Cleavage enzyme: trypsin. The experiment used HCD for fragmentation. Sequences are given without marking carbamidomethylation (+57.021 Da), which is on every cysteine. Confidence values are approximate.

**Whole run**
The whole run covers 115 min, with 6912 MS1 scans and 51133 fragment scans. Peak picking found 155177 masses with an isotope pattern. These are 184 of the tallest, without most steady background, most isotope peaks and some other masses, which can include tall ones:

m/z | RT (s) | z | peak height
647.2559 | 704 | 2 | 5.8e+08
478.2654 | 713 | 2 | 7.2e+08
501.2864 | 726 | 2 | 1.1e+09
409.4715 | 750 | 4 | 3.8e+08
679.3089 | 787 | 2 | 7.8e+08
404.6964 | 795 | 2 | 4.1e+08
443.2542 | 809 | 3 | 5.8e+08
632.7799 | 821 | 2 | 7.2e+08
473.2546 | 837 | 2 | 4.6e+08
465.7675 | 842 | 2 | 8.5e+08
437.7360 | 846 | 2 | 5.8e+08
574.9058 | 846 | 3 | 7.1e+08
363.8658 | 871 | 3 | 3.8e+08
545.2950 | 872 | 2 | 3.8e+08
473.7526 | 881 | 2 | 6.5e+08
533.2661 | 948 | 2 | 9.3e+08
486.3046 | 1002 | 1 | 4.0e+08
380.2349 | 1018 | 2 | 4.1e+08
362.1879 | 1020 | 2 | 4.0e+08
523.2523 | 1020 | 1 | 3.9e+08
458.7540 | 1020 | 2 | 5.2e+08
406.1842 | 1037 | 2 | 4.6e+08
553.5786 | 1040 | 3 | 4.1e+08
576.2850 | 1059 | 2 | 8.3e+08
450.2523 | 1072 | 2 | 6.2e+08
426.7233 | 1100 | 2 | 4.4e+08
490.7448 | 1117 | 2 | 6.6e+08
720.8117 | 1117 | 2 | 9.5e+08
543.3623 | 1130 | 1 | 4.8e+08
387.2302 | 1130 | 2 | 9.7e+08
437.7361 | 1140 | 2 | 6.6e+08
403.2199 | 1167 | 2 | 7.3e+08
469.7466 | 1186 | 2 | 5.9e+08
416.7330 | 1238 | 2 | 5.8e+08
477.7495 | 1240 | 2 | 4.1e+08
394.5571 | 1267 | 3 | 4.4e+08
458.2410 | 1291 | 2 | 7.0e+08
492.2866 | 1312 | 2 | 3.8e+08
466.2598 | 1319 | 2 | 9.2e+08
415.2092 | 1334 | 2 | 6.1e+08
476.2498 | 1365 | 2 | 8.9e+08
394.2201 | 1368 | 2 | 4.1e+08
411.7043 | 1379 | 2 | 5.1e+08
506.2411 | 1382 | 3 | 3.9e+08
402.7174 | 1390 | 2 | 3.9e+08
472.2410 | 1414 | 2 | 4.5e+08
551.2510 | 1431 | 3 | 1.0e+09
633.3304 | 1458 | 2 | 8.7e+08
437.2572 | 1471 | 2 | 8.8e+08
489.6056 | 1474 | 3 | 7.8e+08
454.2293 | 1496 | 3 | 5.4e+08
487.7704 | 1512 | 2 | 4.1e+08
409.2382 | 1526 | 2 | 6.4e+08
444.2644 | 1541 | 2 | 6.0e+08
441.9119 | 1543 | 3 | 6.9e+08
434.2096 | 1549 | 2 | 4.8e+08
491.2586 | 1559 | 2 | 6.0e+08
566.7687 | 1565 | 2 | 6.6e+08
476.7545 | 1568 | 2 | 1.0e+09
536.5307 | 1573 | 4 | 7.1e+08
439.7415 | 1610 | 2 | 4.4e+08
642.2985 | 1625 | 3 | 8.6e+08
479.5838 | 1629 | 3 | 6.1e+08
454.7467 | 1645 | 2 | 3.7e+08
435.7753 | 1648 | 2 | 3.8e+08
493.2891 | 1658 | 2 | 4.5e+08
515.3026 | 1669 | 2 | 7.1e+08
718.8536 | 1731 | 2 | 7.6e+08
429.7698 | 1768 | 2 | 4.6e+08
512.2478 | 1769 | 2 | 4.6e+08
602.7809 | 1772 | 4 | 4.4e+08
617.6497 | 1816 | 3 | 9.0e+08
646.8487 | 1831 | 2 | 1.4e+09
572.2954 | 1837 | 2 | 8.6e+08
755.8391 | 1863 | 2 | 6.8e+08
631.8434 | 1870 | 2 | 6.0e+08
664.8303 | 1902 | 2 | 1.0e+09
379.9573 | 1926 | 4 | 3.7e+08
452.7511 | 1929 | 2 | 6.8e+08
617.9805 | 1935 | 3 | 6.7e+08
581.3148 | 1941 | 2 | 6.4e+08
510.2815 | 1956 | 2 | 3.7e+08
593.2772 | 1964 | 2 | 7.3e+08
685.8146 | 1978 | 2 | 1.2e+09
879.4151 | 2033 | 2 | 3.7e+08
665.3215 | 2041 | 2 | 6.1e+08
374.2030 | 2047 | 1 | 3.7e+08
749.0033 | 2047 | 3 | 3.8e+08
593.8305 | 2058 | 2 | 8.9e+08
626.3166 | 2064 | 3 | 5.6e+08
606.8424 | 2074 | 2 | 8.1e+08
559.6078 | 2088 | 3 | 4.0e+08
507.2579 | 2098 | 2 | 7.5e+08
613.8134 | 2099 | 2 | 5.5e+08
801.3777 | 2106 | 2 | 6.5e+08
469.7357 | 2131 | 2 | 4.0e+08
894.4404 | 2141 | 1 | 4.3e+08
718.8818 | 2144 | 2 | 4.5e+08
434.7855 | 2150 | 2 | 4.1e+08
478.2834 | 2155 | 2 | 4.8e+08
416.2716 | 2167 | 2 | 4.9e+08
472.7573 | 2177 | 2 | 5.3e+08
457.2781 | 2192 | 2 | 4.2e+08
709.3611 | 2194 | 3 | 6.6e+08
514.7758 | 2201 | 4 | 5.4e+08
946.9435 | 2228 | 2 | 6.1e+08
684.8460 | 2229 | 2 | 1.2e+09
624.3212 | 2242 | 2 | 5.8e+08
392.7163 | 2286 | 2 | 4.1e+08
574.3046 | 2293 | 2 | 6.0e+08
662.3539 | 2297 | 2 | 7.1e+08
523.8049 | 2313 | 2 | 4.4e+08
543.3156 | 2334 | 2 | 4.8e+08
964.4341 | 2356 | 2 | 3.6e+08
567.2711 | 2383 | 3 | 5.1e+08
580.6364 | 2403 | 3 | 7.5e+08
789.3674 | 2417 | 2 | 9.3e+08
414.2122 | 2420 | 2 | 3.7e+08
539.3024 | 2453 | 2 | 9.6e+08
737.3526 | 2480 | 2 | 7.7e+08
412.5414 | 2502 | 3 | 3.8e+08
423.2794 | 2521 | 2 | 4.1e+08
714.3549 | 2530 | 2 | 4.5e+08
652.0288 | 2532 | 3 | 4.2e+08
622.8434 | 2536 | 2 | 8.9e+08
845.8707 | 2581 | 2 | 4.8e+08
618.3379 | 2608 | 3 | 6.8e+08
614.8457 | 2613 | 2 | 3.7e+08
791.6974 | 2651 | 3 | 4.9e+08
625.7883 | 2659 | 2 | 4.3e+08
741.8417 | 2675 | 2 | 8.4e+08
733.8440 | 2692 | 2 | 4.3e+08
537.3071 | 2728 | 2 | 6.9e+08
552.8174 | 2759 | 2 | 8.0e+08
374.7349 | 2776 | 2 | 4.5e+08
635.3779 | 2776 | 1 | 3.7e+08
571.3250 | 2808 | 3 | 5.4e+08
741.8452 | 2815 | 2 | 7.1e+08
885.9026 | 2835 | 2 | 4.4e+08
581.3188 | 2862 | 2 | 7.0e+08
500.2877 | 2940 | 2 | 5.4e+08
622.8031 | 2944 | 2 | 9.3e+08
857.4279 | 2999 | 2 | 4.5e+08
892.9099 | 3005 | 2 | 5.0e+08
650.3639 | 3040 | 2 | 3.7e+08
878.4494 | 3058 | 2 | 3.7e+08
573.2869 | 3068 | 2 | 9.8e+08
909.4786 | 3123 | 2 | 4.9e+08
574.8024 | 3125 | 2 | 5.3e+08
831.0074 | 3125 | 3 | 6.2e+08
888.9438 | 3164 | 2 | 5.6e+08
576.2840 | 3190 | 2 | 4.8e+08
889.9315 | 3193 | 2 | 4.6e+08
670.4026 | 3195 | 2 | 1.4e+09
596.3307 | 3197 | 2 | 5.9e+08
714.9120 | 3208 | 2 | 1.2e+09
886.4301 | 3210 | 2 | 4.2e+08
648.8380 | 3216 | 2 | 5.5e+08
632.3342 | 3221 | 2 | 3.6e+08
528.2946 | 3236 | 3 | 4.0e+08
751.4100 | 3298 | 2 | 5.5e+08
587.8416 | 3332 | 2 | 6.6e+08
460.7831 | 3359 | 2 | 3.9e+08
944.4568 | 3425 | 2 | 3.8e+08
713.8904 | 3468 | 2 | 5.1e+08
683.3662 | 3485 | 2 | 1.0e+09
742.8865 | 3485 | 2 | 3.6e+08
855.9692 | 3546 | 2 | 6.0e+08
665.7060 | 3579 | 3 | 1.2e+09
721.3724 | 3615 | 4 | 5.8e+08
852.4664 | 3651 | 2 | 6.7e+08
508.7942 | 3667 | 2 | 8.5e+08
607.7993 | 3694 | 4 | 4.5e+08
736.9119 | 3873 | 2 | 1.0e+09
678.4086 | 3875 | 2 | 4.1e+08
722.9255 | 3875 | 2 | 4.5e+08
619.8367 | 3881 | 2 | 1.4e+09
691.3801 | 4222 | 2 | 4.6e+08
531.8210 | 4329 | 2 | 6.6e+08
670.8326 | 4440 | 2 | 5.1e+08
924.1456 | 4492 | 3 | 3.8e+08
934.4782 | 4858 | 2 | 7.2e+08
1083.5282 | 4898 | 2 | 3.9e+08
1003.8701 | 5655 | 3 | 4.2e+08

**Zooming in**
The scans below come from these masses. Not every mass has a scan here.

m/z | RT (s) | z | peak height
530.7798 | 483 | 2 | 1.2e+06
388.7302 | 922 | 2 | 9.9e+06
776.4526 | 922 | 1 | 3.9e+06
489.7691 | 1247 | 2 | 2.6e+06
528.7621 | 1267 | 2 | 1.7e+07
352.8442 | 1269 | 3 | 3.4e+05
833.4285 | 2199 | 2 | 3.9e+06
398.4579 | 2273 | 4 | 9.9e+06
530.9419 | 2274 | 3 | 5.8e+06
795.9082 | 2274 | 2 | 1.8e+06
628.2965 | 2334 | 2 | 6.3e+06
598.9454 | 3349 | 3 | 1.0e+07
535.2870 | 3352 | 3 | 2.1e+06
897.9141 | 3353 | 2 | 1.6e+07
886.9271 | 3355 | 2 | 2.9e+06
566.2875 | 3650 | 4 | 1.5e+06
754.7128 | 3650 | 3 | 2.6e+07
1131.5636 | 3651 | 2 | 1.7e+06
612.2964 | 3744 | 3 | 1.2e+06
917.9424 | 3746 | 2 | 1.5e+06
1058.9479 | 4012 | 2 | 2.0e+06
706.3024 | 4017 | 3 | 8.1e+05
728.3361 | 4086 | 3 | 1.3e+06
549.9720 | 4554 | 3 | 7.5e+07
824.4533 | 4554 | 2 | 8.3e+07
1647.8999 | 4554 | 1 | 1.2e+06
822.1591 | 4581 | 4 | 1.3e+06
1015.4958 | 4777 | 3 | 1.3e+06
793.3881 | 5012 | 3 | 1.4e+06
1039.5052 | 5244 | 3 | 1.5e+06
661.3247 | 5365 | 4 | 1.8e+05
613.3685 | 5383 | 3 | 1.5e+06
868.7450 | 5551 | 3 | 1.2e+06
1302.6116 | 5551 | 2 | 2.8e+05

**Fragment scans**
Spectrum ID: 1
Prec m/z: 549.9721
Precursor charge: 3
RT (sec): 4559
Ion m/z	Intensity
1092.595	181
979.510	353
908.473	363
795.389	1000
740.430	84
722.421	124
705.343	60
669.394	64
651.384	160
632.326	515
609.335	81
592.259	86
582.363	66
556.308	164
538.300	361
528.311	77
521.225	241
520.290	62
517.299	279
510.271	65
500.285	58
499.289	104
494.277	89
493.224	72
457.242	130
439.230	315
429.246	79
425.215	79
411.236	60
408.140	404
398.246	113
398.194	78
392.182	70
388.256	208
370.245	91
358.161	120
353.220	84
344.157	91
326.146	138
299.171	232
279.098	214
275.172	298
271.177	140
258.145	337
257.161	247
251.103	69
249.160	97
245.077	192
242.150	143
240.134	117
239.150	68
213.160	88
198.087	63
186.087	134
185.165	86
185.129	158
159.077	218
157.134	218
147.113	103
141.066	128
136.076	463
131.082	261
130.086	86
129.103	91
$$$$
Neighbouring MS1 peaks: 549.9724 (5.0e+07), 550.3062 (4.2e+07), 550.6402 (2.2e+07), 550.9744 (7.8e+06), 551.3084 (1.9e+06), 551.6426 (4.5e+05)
Ranking: {"GTGGALVLAIYDEIQK": "confident"}
Matched peaks:
129.103 y1-H2O
130.086 y1-NH3
131.082 a2
136.076 Y immonium
141.066 b2-H2O
147.113 y1
157.134 int(AL-CO)
159.077 b2
185.129 int(AL)
185.165 int(LV-CO)
186.087 int(GGA)
198.087 b3-H2O
213.160 int(LV)
242.150 int(IQ)
245.077 int(DE)
251.103 int(YD-CO)
257.161 y2-H2O
258.145 y2-NH3
275.172 y2
279.098 int(YD)
299.171 int(GGAL)
326.146 b5-H2O
344.157 b5
358.161 int(DEI)
370.245 y3-H2O
388.256 y3
392.182 int(IYD)
398.194 y6(2+)
408.140 int(YDE)
429.246 a6
439.230 b6-H2O
457.242 b6
499.289 y4-H2O
517.299 y4
521.225 int(IYDE)
528.311 a7
538.300 b7-H2O
556.308 b7
632.326 y5
651.384 b8-H2O
669.394 b8
722.421 b9-H2O
740.430 b9
795.389 y6
908.473 y7
979.510 y8
1092.595 y9

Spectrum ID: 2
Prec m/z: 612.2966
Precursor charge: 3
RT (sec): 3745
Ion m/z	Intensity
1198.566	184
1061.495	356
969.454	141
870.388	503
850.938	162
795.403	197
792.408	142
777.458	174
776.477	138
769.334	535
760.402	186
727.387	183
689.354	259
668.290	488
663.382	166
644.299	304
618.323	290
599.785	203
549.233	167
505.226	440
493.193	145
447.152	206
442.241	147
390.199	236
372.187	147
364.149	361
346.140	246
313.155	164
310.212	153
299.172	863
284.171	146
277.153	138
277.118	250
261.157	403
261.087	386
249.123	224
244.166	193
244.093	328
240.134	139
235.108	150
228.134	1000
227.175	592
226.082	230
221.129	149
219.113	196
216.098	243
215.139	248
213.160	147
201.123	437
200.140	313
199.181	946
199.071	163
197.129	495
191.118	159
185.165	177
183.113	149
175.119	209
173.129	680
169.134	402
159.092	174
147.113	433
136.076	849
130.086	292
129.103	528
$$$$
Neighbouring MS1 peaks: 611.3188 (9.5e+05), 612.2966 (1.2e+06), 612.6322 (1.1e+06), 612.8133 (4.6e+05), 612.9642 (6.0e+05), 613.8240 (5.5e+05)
Ranking: {"IIFTDFEVTTYDENK": "confident"}
Matched peaks:
129.103 y1-H2O
130.086 y1-NH3
136.076 Y immonium
147.113 y1
199.181 a2
227.175 b2
261.157 y2
346.140 int(FTD-H2O)
364.149 int(FTD)
372.187 y3-H2O
390.199 y3
493.193 int(TDFE)
505.226 y4
668.290 y5
769.334 y6
870.388 y7
969.454 y8
Likely interfering peptide: NETGFPVILYIHGGGFVSDSAHK (4+, m/z 612.06): b2 244.093, y2 284.171, y4 442.241, b5 549.233, y6 644.299, y12 1198.566

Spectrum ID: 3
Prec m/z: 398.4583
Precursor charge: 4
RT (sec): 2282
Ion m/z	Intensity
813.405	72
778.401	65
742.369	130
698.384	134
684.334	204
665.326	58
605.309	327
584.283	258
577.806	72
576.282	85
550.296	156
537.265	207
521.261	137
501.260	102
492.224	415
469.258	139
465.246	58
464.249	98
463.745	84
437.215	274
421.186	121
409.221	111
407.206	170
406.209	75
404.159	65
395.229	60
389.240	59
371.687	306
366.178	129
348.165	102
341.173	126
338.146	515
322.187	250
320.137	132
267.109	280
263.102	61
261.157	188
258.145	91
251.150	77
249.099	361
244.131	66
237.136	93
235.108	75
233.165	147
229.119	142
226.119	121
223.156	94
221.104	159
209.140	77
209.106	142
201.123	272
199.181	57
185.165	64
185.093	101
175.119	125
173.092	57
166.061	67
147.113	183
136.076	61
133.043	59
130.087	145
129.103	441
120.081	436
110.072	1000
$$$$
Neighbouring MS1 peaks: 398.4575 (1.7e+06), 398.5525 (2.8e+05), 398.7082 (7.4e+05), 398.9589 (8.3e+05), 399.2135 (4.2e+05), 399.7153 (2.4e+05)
Ranking: {"AEHVLDLAHIACNK": "confident"}
Matched peaks:
110.072 H immonium
129.103 y1-H2O
130.087 y1-NH3
133.043 C(cam) immonium
147.113 y1
173.092 a2
201.123 int(LD-CO)
209.140 int(HV-CO)
223.156 int(HI-CO)
229.119 int(LD)
237.136 int(HV)
244.131 y2-NH3
249.099 int(EH-H2O)
251.150 int(HI)
261.157 y2
267.109 int(EH)
320.137 b3-H2O
322.187 int(LAH)
338.146 b3
348.165 int(EHV-H2O)
366.178 int(EHV)
371.687 y6(2+)
404.159 y3-NH3
407.206 y7(2+)
409.221 a4
421.186 y3
437.215 b4
463.745 y8(2+)
464.249 y12(3+)
465.246 int(HVLD)
492.224 y4
521.261 y9(2+)
550.296 b5
577.806 y10(2+)
605.309 y5
665.326 b6
742.369 y6
813.405 y7

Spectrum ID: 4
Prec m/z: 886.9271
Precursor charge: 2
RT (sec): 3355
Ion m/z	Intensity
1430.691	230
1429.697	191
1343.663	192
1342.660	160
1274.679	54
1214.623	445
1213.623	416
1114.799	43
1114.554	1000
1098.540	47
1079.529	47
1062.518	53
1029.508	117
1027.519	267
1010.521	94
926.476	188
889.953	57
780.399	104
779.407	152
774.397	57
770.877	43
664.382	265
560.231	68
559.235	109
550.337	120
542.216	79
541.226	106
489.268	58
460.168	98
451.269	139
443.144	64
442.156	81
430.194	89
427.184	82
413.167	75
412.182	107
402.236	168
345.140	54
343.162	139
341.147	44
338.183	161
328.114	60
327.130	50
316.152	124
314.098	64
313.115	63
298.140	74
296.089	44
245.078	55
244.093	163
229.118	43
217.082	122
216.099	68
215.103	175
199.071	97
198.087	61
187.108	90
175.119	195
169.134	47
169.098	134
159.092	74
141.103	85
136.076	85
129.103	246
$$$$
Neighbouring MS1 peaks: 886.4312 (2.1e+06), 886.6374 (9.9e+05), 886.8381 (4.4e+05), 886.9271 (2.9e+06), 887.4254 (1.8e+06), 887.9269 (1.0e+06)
Ranking: {"VDQSEVSTFDNVIYR via the M+1 peak": "fairly confident"}
Matched peaks:
136.076 Y immonium
175.119 y1
187.108 a2
198.087 int(QS-H2O)
199.071 int(SE-H2O)
215.103 b2
216.099 int(QS)
217.082 int(SE)
229.118 int(EV)
244.093 int(DQ)
298.140 int(SEV-H2O)
316.152 int(SEV)
327.130 int(QSE-H2O)
338.183 y2
343.162 b3
345.140 int(QSE)
412.182 b4-H2O
413.167 b4-NH3
430.194 b4
451.269 y3
460.168 int(DQSE)
541.226 b5-H2O
542.216 b5-NH3
550.337 y4
559.235 b5
664.382 y5
779.407 y6
926.476 y7
1027.519 y8
1114.554 y9
1213.623 y10
1214.623 y10 13C
1342.660 y11
1343.663 y11 13C
1429.697 y12
1430.691 y12 13C

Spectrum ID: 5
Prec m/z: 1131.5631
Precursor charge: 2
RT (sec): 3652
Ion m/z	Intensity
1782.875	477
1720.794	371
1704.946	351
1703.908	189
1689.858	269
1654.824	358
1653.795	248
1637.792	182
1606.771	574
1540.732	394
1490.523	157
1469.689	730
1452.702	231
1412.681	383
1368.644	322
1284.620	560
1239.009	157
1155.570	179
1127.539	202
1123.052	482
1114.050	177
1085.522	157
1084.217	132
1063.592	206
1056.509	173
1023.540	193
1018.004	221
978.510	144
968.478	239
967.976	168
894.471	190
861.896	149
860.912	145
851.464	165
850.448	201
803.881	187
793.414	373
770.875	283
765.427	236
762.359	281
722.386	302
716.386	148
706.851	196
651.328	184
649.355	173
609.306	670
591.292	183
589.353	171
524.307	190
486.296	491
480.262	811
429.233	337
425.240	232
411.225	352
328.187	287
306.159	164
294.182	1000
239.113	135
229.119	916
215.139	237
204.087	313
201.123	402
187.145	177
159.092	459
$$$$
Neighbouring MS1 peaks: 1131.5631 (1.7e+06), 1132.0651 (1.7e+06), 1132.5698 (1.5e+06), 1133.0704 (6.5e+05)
Ranking: {"VEVTLNHTFNEQQIEWFK": "confident"}
Matched peaks:
159.092 W immonium
187.145 int(TL-CO)
201.123 a2
215.139 int(TL)
229.119 b2
239.113 int(HT)
294.182 y2
328.187 b3
411.225 b4-H2O
429.233 b4
480.262 y3
524.307 b5-H2O
591.292 y4-H2O
609.306 y4
706.851 b12(2+)
722.386 y5
762.359 b13-NH3(2+)
765.427 a7
770.875 b13(2+)
793.414 b7
803.881 y12(2+)
850.448 y6
860.912 y13(2+)
894.471 b8
967.976 y15(2+)
968.478 y15(2+) 13C
978.510 y7
1023.540 b9-H2O
1123.052 precursor-NH3(2+)
1155.570 b10
1284.620 b11
1368.644 y10
1412.681 b12
1452.702 y11-NH3
1469.689 y11
1540.732 b13
1606.771 y12
1653.795 b14
1720.794 y13
1782.875 b15

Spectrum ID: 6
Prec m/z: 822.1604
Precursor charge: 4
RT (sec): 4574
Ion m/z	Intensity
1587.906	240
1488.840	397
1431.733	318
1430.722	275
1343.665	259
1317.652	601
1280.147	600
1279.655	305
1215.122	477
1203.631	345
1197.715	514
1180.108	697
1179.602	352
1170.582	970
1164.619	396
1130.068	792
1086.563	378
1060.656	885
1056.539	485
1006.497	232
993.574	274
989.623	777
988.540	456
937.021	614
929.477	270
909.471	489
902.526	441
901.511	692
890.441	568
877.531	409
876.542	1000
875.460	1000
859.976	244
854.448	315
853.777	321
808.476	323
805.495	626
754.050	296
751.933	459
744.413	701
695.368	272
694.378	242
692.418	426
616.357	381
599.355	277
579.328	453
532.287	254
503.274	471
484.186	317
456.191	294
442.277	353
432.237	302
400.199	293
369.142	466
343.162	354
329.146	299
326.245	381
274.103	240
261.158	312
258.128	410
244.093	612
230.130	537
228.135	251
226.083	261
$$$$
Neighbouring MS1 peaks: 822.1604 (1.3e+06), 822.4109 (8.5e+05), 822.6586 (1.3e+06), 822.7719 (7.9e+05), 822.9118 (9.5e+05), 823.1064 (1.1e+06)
Ranking: {"WANEVQEAVSSDNHMVQYHALALLYQIR": "confident"}
Matched peaks:
230.130 a2
258.128 b2
329.146 int(QEA)
343.162 int(NEV)
484.186 b4-NH3
579.328 y4
599.355 y10(2+)
692.418 y5
805.495 y6
859.976 y14(2+)
876.542 y7
989.623 y8
1060.656 y9
1086.563 y18(2+)
1130.068 y19(2+)
1170.582 y20-H2O(2+)
1179.602 y20(2+)
1180.108 y20(2+) 13C
1197.715 y10
1215.122 y21(2+)
1279.655 y22(2+)
1280.147 y22(2+) 13C
1343.665 y23(2+)
1488.840 y12
1587.906 y13
Likely interfering peptide: VLLFNFNTTAFEVK (2+, m/z 821.95): b3 326.245, y6 694.378, y8 909.471, y9 1056.539, y11 1317.652

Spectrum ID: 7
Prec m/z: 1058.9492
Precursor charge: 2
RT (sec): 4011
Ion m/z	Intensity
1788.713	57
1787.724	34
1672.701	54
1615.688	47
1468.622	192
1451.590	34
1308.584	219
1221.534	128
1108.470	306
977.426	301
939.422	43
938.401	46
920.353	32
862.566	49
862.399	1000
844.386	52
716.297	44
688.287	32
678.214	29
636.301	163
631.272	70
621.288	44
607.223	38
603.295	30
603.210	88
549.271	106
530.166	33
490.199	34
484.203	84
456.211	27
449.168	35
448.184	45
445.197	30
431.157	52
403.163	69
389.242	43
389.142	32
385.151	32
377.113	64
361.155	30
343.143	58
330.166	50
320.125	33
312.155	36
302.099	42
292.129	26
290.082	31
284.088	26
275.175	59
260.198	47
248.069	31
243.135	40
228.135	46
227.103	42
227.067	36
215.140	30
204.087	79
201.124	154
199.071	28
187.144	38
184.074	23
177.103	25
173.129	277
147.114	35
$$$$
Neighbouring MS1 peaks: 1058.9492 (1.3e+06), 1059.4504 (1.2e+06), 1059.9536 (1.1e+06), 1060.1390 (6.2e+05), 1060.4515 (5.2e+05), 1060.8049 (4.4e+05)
Ranking: {"SIEDGFCSLMDPESCELK": "confident"}
Matched peaks:
147.114 y1
173.129 a2
201.124 b2
215.140 int(IE-CO)
227.103 int(PE)
243.135 int(IE)
248.069 int(CS)
260.198 y2
284.088 int(EDG-H2O)
290.082 int(CE)
302.099 int(EDG)
312.155 b3-H2O
320.125 int(DGF)
330.166 b3
343.143 int(CSL-H2O)
361.155 int(CSL)
377.113 int(ESC)
389.242 y3
403.163 int(CEL)
445.197 b4
449.168 int(EDGF)
484.203 b5-H2O
490.199 int(SCEL)
549.271 y4
603.210 int(PESCE)
631.272 b6-H2O
636.301 y5
716.297 int(PESCEL)
844.386 y7-H2O
862.399 y7
977.426 y8
1108.470 y9
1221.534 y10
1308.584 y11
1451.590 y12-NH3
1468.622 y12
1615.688 y13
1672.701 y14
1787.724 y15
1788.713 y15 13C

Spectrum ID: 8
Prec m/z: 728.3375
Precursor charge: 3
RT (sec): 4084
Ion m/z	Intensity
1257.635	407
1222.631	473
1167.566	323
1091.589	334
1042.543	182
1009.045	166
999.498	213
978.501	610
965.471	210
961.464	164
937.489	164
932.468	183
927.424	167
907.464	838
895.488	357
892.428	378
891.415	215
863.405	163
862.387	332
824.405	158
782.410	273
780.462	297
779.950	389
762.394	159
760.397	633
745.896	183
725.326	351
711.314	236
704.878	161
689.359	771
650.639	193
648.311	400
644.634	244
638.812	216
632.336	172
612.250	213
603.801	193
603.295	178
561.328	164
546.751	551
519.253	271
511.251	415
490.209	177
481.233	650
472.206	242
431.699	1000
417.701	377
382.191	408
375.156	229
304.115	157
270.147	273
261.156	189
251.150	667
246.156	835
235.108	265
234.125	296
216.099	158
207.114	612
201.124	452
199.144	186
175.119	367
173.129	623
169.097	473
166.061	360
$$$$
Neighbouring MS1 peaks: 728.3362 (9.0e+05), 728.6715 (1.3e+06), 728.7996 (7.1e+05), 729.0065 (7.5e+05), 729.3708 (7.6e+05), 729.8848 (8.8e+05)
Ranking: {"YAPATSDYFFQMLHSYNK": "fairly confident"}
Matched peaks:
207.114 a2
235.108 b2
261.156 y2
511.251 y4
648.311 y5
892.428 y7
1167.566 y9
Likely interfering peptide: IHMIDDHVMLAFAGLSADAR (3+, m/z 728.37): y1 175.119, y2 246.156, b2 251.150, b3 382.191, y5 519.253, y6 632.336, y7 689.359, b6 725.326, y8 760.397, b7 862.387, y9 907.464, y10 978.501, y11 1091.589, y12 1222.631

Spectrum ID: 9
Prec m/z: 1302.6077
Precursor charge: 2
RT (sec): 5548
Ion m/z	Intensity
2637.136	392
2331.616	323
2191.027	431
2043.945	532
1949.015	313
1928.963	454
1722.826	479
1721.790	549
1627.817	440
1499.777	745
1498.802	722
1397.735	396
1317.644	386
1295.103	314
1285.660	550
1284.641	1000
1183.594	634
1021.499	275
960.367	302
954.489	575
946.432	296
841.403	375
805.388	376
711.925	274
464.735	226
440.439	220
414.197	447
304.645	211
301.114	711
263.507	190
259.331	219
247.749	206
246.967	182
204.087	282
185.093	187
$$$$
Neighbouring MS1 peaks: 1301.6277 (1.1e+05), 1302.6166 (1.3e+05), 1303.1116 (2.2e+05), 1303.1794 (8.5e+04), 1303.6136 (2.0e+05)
Ranking: {"NGELFDDWETLTTQLSYSTLDR": "fairly confident"}
Matched peaks:
301.114 b3
414.197 b4
841.403 y7
954.489 y8
960.367 b8-NH3
1183.594 y10
1284.641 y11
1397.735 y12
1627.817 y14
2043.945 y17
2191.027 y18

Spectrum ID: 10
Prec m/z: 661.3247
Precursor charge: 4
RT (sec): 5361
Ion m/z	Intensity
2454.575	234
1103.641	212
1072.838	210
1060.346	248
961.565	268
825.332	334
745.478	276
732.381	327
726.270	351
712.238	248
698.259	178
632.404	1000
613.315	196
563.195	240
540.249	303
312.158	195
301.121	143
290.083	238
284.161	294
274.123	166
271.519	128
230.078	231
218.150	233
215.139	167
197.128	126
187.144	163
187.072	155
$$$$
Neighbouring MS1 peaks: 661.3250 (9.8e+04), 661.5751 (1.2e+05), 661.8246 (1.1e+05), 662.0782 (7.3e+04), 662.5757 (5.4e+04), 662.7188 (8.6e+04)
Ranking: {"ICECYVLTDNAEAAADTITSLIAK": "fairly confident"}
Matched peaks:
187.072 int(AD)
187.144 int(LT-CO)
197.128 int(LT-H2O)
215.139 int(LT)
218.150 y2
230.078 int(DN)
274.123 b2
290.083 int(CE)
563.195 b4
632.404 y6
726.270 b5
745.478 y7
825.332 b6
961.565 y9
1103.641 y11

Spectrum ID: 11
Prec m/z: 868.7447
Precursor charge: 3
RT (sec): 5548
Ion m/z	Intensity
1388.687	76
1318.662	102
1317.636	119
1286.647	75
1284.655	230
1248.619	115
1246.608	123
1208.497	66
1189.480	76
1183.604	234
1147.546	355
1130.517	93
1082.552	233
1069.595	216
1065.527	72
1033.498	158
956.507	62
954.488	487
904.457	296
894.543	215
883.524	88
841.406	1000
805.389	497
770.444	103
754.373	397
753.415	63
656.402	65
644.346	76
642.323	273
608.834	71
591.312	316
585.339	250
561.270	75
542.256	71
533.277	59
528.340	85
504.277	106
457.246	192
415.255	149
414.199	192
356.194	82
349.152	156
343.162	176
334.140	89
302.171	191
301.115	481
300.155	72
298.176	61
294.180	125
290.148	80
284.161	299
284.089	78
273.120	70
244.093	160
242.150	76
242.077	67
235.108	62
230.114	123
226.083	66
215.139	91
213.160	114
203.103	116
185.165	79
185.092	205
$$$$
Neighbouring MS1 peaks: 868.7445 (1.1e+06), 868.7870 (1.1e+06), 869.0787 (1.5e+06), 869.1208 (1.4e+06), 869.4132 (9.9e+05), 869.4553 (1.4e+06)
The same neutral mass as scan 9, at another charge and at about the same time. Shared peaks include scan 9's b3, b4, y7, y8, y10 and y11.
Ranking: {"NGELFDDWETLTTQLSYSTLDR": "confident"}
Matched peaks:
273.120 a3
284.089 b3-NH3
290.148 y2
300.155 int(GEL)
301.115 b3
414.199 b4
504.277 y4
533.277 a5
561.270 b5
591.312 y5
754.373 y6
841.406 y7
954.488 y8
1065.527 y9-NH3
1082.552 y9
1183.604 y10
1189.480 b10-H2O
1284.655 y11
Likely interfering peptide: TTVLLQNIADFAAVNEVYGQYFK (3+, m/z 868.79): b2 203.103, y2 294.180, b3 302.171, b4 415.255, y3 457.246, b5 528.340, y5 642.323, b6 656.402, b7 770.444, y6 805.389, b8 883.524, y7 904.457, y8 1033.498, b10 1069.595, y9 1147.546, y10 1246.608, y12 1388.687

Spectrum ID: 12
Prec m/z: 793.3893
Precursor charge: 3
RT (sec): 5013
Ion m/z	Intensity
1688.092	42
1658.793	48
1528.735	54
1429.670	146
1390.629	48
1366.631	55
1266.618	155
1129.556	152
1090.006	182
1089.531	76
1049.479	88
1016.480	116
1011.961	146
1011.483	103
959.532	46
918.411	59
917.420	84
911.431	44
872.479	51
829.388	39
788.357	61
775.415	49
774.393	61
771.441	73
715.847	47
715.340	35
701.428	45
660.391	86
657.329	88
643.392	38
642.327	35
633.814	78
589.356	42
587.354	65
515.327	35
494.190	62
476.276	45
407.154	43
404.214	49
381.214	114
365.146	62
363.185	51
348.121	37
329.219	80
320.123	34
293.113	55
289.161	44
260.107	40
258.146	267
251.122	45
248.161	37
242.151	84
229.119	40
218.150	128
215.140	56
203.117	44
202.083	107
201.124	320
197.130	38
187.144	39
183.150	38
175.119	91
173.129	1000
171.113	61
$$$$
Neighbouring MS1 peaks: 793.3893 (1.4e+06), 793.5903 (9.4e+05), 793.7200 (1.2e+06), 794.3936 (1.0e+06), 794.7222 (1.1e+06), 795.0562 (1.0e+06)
Ranking: {"SIGVSNYEVYHLVEMFEYAK": "confident"}
Matched peaks:
171.113 int(IG)
173.129 a2
201.124 b2
202.083 int(SN)
218.150 y2
229.119 int(EV)
258.146 b3
293.113 int(YE)
365.146 int(SNY)
381.214 y3
407.154 int(NYE)
494.190 int(SNYE)
633.814 y10(2+)
657.329 y5
715.340 y11(2+)
715.847 y11(2+) 13C
788.357 y6
829.388 y13(2+)
917.420 y7
1011.483 y16(2+)
1016.480 y8
1089.531 y18(2+)
1129.556 y9
1266.618 y10
1429.670 y11
1528.735 y12

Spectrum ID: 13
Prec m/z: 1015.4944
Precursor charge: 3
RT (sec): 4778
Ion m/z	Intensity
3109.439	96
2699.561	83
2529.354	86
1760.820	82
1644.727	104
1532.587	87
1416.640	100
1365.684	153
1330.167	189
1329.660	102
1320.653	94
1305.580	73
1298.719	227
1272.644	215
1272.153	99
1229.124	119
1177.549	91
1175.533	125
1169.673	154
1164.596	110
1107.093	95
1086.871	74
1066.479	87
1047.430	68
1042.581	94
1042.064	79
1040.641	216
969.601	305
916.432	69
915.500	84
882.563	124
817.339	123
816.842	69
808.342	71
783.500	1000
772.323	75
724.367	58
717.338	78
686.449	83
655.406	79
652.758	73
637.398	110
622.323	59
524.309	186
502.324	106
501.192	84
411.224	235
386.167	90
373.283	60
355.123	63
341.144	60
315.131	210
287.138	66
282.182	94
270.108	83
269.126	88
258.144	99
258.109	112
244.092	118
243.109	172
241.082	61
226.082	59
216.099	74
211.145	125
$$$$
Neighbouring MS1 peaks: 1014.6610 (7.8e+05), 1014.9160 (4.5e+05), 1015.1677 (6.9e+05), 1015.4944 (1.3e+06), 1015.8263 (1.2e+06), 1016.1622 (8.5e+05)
Ranking: not identified

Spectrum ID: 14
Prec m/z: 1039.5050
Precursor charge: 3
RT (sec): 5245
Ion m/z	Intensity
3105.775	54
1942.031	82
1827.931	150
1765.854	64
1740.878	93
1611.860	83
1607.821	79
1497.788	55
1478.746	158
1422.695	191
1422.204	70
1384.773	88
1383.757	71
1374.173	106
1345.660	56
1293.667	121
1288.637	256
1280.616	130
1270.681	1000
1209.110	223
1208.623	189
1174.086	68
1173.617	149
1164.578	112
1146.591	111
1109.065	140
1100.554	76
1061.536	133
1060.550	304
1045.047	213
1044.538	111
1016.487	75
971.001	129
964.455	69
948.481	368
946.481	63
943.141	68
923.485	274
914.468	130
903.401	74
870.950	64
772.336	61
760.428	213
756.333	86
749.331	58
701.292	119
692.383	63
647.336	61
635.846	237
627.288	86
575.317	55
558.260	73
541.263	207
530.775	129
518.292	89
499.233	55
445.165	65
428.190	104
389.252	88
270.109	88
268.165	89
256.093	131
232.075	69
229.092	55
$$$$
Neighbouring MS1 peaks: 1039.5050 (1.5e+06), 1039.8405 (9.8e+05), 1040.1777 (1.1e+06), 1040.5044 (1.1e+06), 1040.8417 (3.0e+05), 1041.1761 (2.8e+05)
Ranking: {"GTDPGLCAQEFLSENNLPIHYLEEITR": "confident"}
Matched peaks:
229.092 int(NN)
232.075 int(CA)
256.093 b3-H2O
268.165 int(PGL)
270.109 int(DPG)
389.252 y3
499.233 int(PGLCA)
518.292 y4
530.775 y8(2+)
541.263 b6
627.288 int(PGLCAQ)
635.846 y10(2+)
647.336 y5
692.383 y11(2+)
701.292 b7
760.428 y6
772.336 b8
870.950 y14(2+)
914.468 y15(2+)
923.485 y7
971.001 y16(2+)
1044.538 y17(2+)
1045.047 y17(2+) 13C
1060.550 y8
1100.554 y18-NH3(2+)
1109.065 y18(2+)
1164.578 y19-NH3(2+)
1173.617 y9
1208.623 y20(2+)
1270.681 y10
1288.637 y21(2+)
1383.757 y11
1422.204 y24(2+)
1422.695 y24(2+) 13C
1497.788 y12
1611.860 y13
1740.878 y14
1827.931 y15

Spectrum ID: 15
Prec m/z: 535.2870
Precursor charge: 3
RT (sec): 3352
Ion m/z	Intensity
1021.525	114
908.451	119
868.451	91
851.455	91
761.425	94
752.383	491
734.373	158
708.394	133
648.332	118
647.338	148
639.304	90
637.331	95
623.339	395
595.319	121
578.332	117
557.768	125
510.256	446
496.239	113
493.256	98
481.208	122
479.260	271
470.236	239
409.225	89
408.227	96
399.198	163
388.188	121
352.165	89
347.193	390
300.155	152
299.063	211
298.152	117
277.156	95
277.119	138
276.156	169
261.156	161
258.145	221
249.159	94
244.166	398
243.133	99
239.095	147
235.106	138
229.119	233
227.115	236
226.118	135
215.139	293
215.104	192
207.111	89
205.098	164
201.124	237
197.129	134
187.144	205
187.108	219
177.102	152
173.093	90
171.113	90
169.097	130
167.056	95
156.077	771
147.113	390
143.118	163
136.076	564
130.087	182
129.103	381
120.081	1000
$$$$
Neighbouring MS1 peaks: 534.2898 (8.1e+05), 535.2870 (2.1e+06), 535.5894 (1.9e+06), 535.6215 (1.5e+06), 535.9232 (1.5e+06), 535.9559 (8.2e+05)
Ranking: {"VDLGTHIDGLIATAAH": "confident"}
Matched peaks:
156.077 y1
187.108 a2
215.104 b2
227.115 y2
298.152 y3
399.198 y4
470.236 y5
868.451 y9
908.451 b9
1021.525 b10

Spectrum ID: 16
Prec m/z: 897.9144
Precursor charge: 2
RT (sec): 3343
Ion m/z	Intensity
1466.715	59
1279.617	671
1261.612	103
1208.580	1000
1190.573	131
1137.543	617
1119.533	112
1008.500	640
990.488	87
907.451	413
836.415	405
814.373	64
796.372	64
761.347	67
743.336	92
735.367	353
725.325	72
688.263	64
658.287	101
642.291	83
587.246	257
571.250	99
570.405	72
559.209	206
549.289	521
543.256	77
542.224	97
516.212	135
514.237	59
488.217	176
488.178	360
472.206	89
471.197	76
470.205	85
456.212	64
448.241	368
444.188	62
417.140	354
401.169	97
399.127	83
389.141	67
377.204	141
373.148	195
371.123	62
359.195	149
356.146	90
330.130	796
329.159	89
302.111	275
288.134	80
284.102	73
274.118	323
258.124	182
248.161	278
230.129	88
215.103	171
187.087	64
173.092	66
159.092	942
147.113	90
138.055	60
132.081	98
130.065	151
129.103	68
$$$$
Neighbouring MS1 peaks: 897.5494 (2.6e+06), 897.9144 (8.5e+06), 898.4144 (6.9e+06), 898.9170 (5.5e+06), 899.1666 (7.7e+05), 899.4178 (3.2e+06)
Ranking: {"VDDWAAETATWTAETK": "confident"}
Matched peaks:
129.103 y1-H2O
147.113 y1
159.092 W immonium
173.092 int(TA)
215.103 b2
230.129 int(WA-CO)
248.161 y2
258.124 int(WA)
288.134 int(TW)
329.159 int(WAA)
330.130 b3
359.195 y3-H2O
373.148 int(DWA)
377.204 y3
417.140 int(DDW)
444.188 int(DWAA)
448.241 y4
488.178 int(DDWA)
488.217 a4
516.212 b4
549.289 y5
587.246 b5
658.287 b6
735.367 y6
836.415 y7
907.451 y8
990.488 y9-H2O
1008.500 y9
1119.533 y10-H2O
1137.543 y10
1190.573 y11-H2O
1208.580 y11
1261.612 y12-H2O
1279.617 y12

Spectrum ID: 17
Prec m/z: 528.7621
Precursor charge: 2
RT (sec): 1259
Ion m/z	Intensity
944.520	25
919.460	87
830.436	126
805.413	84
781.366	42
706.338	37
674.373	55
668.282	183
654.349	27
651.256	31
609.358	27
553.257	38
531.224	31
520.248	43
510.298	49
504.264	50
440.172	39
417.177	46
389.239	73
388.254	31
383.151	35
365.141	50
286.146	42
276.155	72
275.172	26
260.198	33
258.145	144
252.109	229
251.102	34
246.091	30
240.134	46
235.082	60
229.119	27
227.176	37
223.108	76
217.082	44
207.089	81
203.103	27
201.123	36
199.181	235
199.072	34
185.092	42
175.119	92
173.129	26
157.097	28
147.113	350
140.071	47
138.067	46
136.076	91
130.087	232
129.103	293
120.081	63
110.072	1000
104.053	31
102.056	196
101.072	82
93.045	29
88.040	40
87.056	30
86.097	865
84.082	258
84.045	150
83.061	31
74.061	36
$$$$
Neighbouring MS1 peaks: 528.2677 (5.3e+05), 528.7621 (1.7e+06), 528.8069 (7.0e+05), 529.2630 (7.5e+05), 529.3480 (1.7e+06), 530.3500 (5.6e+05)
Ranking: {"HNMGIDIEK": "confident"}
Matched peaks:
84.045 E-H2O immonium
84.082 K-NH3 immonium
86.097 L/I immonium
87.056 N immonium
88.040 D immonium
102.056 E immonium
104.053 M immonium
110.072 H immonium
129.103 y1-H2O
130.087 y1-NH3
147.113 y1
201.123 int(ID-CO)
229.119 int(ID)
235.082 b2-NH3
246.091 int(NM)
252.109 b2
258.145 y2-H2O
276.155 y2
365.141 b3-H2O
383.151 b3
389.239 y3
417.177 int(MGID)
440.172 b4
504.264 y4
520.248 precursor-NH3(2+)
553.257 b5
651.256 b6-NH3
668.282 b6
674.373 y6
781.366 b7
805.413 y7
919.460 y8

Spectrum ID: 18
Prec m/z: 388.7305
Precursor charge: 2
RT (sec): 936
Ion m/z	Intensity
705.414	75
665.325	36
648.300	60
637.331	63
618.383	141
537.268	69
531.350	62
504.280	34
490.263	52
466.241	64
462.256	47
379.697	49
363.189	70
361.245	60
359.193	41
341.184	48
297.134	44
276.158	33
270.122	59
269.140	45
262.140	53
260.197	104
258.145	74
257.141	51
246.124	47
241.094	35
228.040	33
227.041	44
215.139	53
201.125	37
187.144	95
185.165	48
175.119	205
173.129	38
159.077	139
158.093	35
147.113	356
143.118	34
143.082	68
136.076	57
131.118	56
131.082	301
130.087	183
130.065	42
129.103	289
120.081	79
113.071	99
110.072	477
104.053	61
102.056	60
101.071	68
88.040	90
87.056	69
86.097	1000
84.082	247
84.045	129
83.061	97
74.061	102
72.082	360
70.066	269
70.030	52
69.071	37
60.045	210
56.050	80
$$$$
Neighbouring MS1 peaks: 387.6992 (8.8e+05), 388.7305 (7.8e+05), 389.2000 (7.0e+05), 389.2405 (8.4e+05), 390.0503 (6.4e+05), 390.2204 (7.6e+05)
Ranking: {"ASSGLTLK": "confident"}
Matched peaks:
60.045 S immonium
74.061 T immonium
84.082 K-NH3 immonium
86.097 L/I immonium
129.103 y1-H2O
130.087 y1-NH3
131.082 a2
147.113 y1
159.077 b2
258.145 int(SGL)
260.197 y2
359.193 int(SGLT)
361.245 y3
531.350 y5
618.383 y6
705.414 y7

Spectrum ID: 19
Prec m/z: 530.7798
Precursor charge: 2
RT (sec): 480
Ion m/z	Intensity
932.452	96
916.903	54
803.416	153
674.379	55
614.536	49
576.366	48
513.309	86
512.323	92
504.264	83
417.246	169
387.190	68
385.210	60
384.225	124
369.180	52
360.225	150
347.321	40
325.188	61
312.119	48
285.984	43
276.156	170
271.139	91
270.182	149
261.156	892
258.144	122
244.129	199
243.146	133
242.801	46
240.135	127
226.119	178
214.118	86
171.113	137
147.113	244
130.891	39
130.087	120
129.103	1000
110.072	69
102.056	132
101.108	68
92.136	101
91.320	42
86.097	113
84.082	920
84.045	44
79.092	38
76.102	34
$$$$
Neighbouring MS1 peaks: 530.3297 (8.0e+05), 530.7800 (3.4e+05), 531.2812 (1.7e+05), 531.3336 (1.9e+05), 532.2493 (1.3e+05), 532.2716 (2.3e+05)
Ranking: {"KEEAVVEEK": "confident"}
Matched peaks:
84.045 E-H2O immonium
84.082 K-NH3 immonium
101.108 a1
102.056 E immonium
129.103 y1-H2O
130.087 y1-NH3
147.113 y1
240.135 b2-H2O
258.144 b2
276.156 y2
369.180 b3-H2O
387.190 b3
504.264 y4
674.379 y6
803.416 y7
932.452 y8

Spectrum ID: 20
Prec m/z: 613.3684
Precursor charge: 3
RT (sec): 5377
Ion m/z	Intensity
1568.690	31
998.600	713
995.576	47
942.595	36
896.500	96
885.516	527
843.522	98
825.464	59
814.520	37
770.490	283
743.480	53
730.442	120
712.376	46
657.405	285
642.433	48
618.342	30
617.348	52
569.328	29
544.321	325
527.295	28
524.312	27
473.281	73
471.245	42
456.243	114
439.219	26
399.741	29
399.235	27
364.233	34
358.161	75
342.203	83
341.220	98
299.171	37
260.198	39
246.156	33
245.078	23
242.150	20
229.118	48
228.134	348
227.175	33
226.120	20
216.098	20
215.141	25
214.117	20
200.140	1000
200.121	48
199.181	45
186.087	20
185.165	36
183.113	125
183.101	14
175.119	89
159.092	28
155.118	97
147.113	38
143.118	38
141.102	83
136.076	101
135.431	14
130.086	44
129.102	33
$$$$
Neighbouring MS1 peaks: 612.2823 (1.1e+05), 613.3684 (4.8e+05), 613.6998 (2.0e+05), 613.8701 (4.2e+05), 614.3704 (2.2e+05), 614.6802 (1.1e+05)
Ranking: {"LLHYQGIAVILDELLK": "confident"}
Matched peaks:
129.102 y1-H2O
130.086 y1-NH3
136.076 Y immonium
147.113 y1
199.181 a2
227.175 b2
260.198 y2
364.233 b3
527.295 b4
617.348 y5
712.376 b6
730.442 y6
825.464 b7
843.522 y7
896.500 b8
942.595 y8
995.576 b9

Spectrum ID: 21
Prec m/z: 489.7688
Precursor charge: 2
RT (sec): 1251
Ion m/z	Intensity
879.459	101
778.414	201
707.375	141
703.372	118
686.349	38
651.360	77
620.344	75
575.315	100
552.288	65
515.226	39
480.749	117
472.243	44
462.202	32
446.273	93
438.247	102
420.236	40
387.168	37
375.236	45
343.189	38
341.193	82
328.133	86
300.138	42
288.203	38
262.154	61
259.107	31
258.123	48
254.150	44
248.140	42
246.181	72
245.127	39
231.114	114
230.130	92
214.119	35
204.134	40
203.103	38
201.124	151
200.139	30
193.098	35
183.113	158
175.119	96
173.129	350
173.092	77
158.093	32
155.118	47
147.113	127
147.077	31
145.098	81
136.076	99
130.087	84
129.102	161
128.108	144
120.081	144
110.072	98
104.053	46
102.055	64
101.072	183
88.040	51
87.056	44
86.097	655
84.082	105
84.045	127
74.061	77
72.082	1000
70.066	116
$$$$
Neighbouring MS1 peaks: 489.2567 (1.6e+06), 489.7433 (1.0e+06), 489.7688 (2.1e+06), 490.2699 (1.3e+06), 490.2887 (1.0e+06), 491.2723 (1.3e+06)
Ranking: {"VTASMSGVVK": "confident"}
Matched peaks:
72.082 V immonium
74.061 T immonium
84.082 K-NH3 immonium
104.053 M immonium
129.102 y1-H2O
130.087 y1-NH3
147.113 y1
173.129 a2
183.113 b2-H2O
201.124 b2
246.181 y2
254.150 b3-H2O
620.344 y6
707.375 y7
778.414 y8
879.459 y9

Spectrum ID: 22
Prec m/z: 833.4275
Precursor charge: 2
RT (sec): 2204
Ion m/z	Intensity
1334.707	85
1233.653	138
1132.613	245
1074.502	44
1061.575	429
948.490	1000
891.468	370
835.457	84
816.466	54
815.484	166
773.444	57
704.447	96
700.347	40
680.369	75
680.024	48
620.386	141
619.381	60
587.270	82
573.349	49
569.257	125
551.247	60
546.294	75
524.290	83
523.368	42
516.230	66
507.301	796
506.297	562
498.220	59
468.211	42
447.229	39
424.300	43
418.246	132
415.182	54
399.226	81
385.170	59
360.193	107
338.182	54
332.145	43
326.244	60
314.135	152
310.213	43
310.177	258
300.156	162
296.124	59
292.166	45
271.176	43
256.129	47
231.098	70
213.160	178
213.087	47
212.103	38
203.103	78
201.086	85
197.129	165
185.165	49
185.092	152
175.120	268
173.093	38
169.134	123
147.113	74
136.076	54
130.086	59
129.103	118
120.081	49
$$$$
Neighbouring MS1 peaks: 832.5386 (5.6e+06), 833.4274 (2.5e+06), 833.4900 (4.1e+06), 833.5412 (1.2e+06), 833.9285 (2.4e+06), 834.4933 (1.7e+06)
Ranking: {"TTETTALGGPGGVSVYR": "confident"}
Matched peaks:
136.076 Y immonium
173.093 int(TA)
175.120 y1
185.092 b2-H2O
203.103 b2
212.103 int(GGP)
213.087 int(TE-H2O)
231.098 int(TE)
314.135 b3-H2O
332.145 b3
338.182 y2
415.182 b4-H2O
516.230 b5-H2O
587.270 b6-H2O
680.369 y6
700.347 b7-H2O
891.468 y9
948.490 y10
1061.575 y11
1132.613 y12
1233.653 y13
1334.707 y14

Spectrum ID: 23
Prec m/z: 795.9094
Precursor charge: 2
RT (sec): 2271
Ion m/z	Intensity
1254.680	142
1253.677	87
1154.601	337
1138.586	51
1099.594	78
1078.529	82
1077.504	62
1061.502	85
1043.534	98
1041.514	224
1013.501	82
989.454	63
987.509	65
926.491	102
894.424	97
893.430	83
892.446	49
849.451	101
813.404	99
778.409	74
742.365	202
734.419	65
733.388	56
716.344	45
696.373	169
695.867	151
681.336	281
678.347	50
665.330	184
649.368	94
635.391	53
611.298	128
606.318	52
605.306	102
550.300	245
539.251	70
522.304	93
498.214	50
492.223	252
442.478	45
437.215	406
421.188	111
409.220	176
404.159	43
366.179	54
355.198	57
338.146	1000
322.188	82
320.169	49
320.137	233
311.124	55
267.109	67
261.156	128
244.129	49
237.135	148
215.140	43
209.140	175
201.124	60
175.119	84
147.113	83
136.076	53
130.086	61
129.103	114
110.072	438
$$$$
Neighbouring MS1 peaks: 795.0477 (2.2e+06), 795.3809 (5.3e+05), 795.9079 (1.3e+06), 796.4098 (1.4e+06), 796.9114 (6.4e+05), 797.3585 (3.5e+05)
The same neutral mass as scan 3, at another charge and at about the same time. Shared peaks include scan 3's b6, y1, y2, y3, y4, y5, y6 and y7.
Ranking: {"AEHVLDLAHIACNK": "confident"}
Matched peaks:
110.072 H immonium
129.103 y1-H2O
130.086 y1-NH3
147.113 y1
209.140 int(HV-CO)
237.135 int(HV)
244.129 y2-NH3
261.156 y2
267.109 int(EH)
320.137 b3-H2O
322.188 int(LAH)
338.146 b3
366.179 int(EHV)
404.159 y3-NH3
409.220 a4
421.188 y3
437.215 b4
492.223 y4
522.304 a5
550.300 b5
605.306 y5
665.330 b6
695.867 y12(2+)
696.373 y12(2+) 13C
742.365 y6
778.409 b7
813.404 y7
849.451 b8
926.491 y8
1041.514 y9
1099.594 b10
1154.601 y10
1253.677 y11

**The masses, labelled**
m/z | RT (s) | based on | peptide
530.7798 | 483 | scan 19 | KEEAVVEEK
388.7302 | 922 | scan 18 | ASSGLTLK
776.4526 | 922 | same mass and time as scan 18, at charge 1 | ASSGLTLK
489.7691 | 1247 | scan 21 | VTASMSGVVK
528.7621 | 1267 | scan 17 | HNMGIDIEK
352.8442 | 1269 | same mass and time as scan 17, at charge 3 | HNMGIDIEK
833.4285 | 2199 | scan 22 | TTETTALGGPGGVSVYR
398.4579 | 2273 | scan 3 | AEHVLDLAHIACNK
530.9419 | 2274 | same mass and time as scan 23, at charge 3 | AEHVLDLAHIACNK
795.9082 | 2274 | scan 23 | AEHVLDLAHIACNK
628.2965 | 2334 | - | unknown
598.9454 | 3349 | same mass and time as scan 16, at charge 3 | VDDWAAETATWTAETK
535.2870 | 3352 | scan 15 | VDLGTHIDGLIATAAH
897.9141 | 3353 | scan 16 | VDDWAAETATWTAETK
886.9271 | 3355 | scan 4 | VDQSEVSTFDNVIYR via the M+1 peak
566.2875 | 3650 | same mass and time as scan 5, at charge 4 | VEVTLNHTFNEQQIEWFK
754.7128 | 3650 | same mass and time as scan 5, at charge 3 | VEVTLNHTFNEQQIEWFK
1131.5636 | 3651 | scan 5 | VEVTLNHTFNEQQIEWFK
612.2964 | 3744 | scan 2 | IIFTDFEVTTYDENK
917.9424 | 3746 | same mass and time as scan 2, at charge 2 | IIFTDFEVTTYDENK
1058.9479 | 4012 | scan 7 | SIEDGFCSLMDPESCELK
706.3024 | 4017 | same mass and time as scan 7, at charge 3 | SIEDGFCSLMDPESCELK
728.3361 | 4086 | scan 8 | YAPATSDYFFQMLHSYNK
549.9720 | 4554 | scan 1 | GTGGALVLAIYDEIQK
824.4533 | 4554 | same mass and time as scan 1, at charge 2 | GTGGALVLAIYDEIQK
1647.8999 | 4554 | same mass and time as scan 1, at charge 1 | GTGGALVLAIYDEIQK
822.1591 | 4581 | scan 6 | WANEVQEAVSSDNHMVQYHALALLYQIR
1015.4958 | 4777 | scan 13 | unknown
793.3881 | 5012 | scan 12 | SIGVSNYEVYHLVEMFEYAK
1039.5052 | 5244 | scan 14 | GTDPGLCAQEFLSENNLPIHYLEEITR
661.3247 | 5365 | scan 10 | ICECYVLTDNAEAAADTITSLIAK
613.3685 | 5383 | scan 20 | LLHYQGIAVILDELLK
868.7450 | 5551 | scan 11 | NGELFDDWETLTTQLSYSTLDR
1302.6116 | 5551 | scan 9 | NGELFDDWETLTTQLSYSTLDR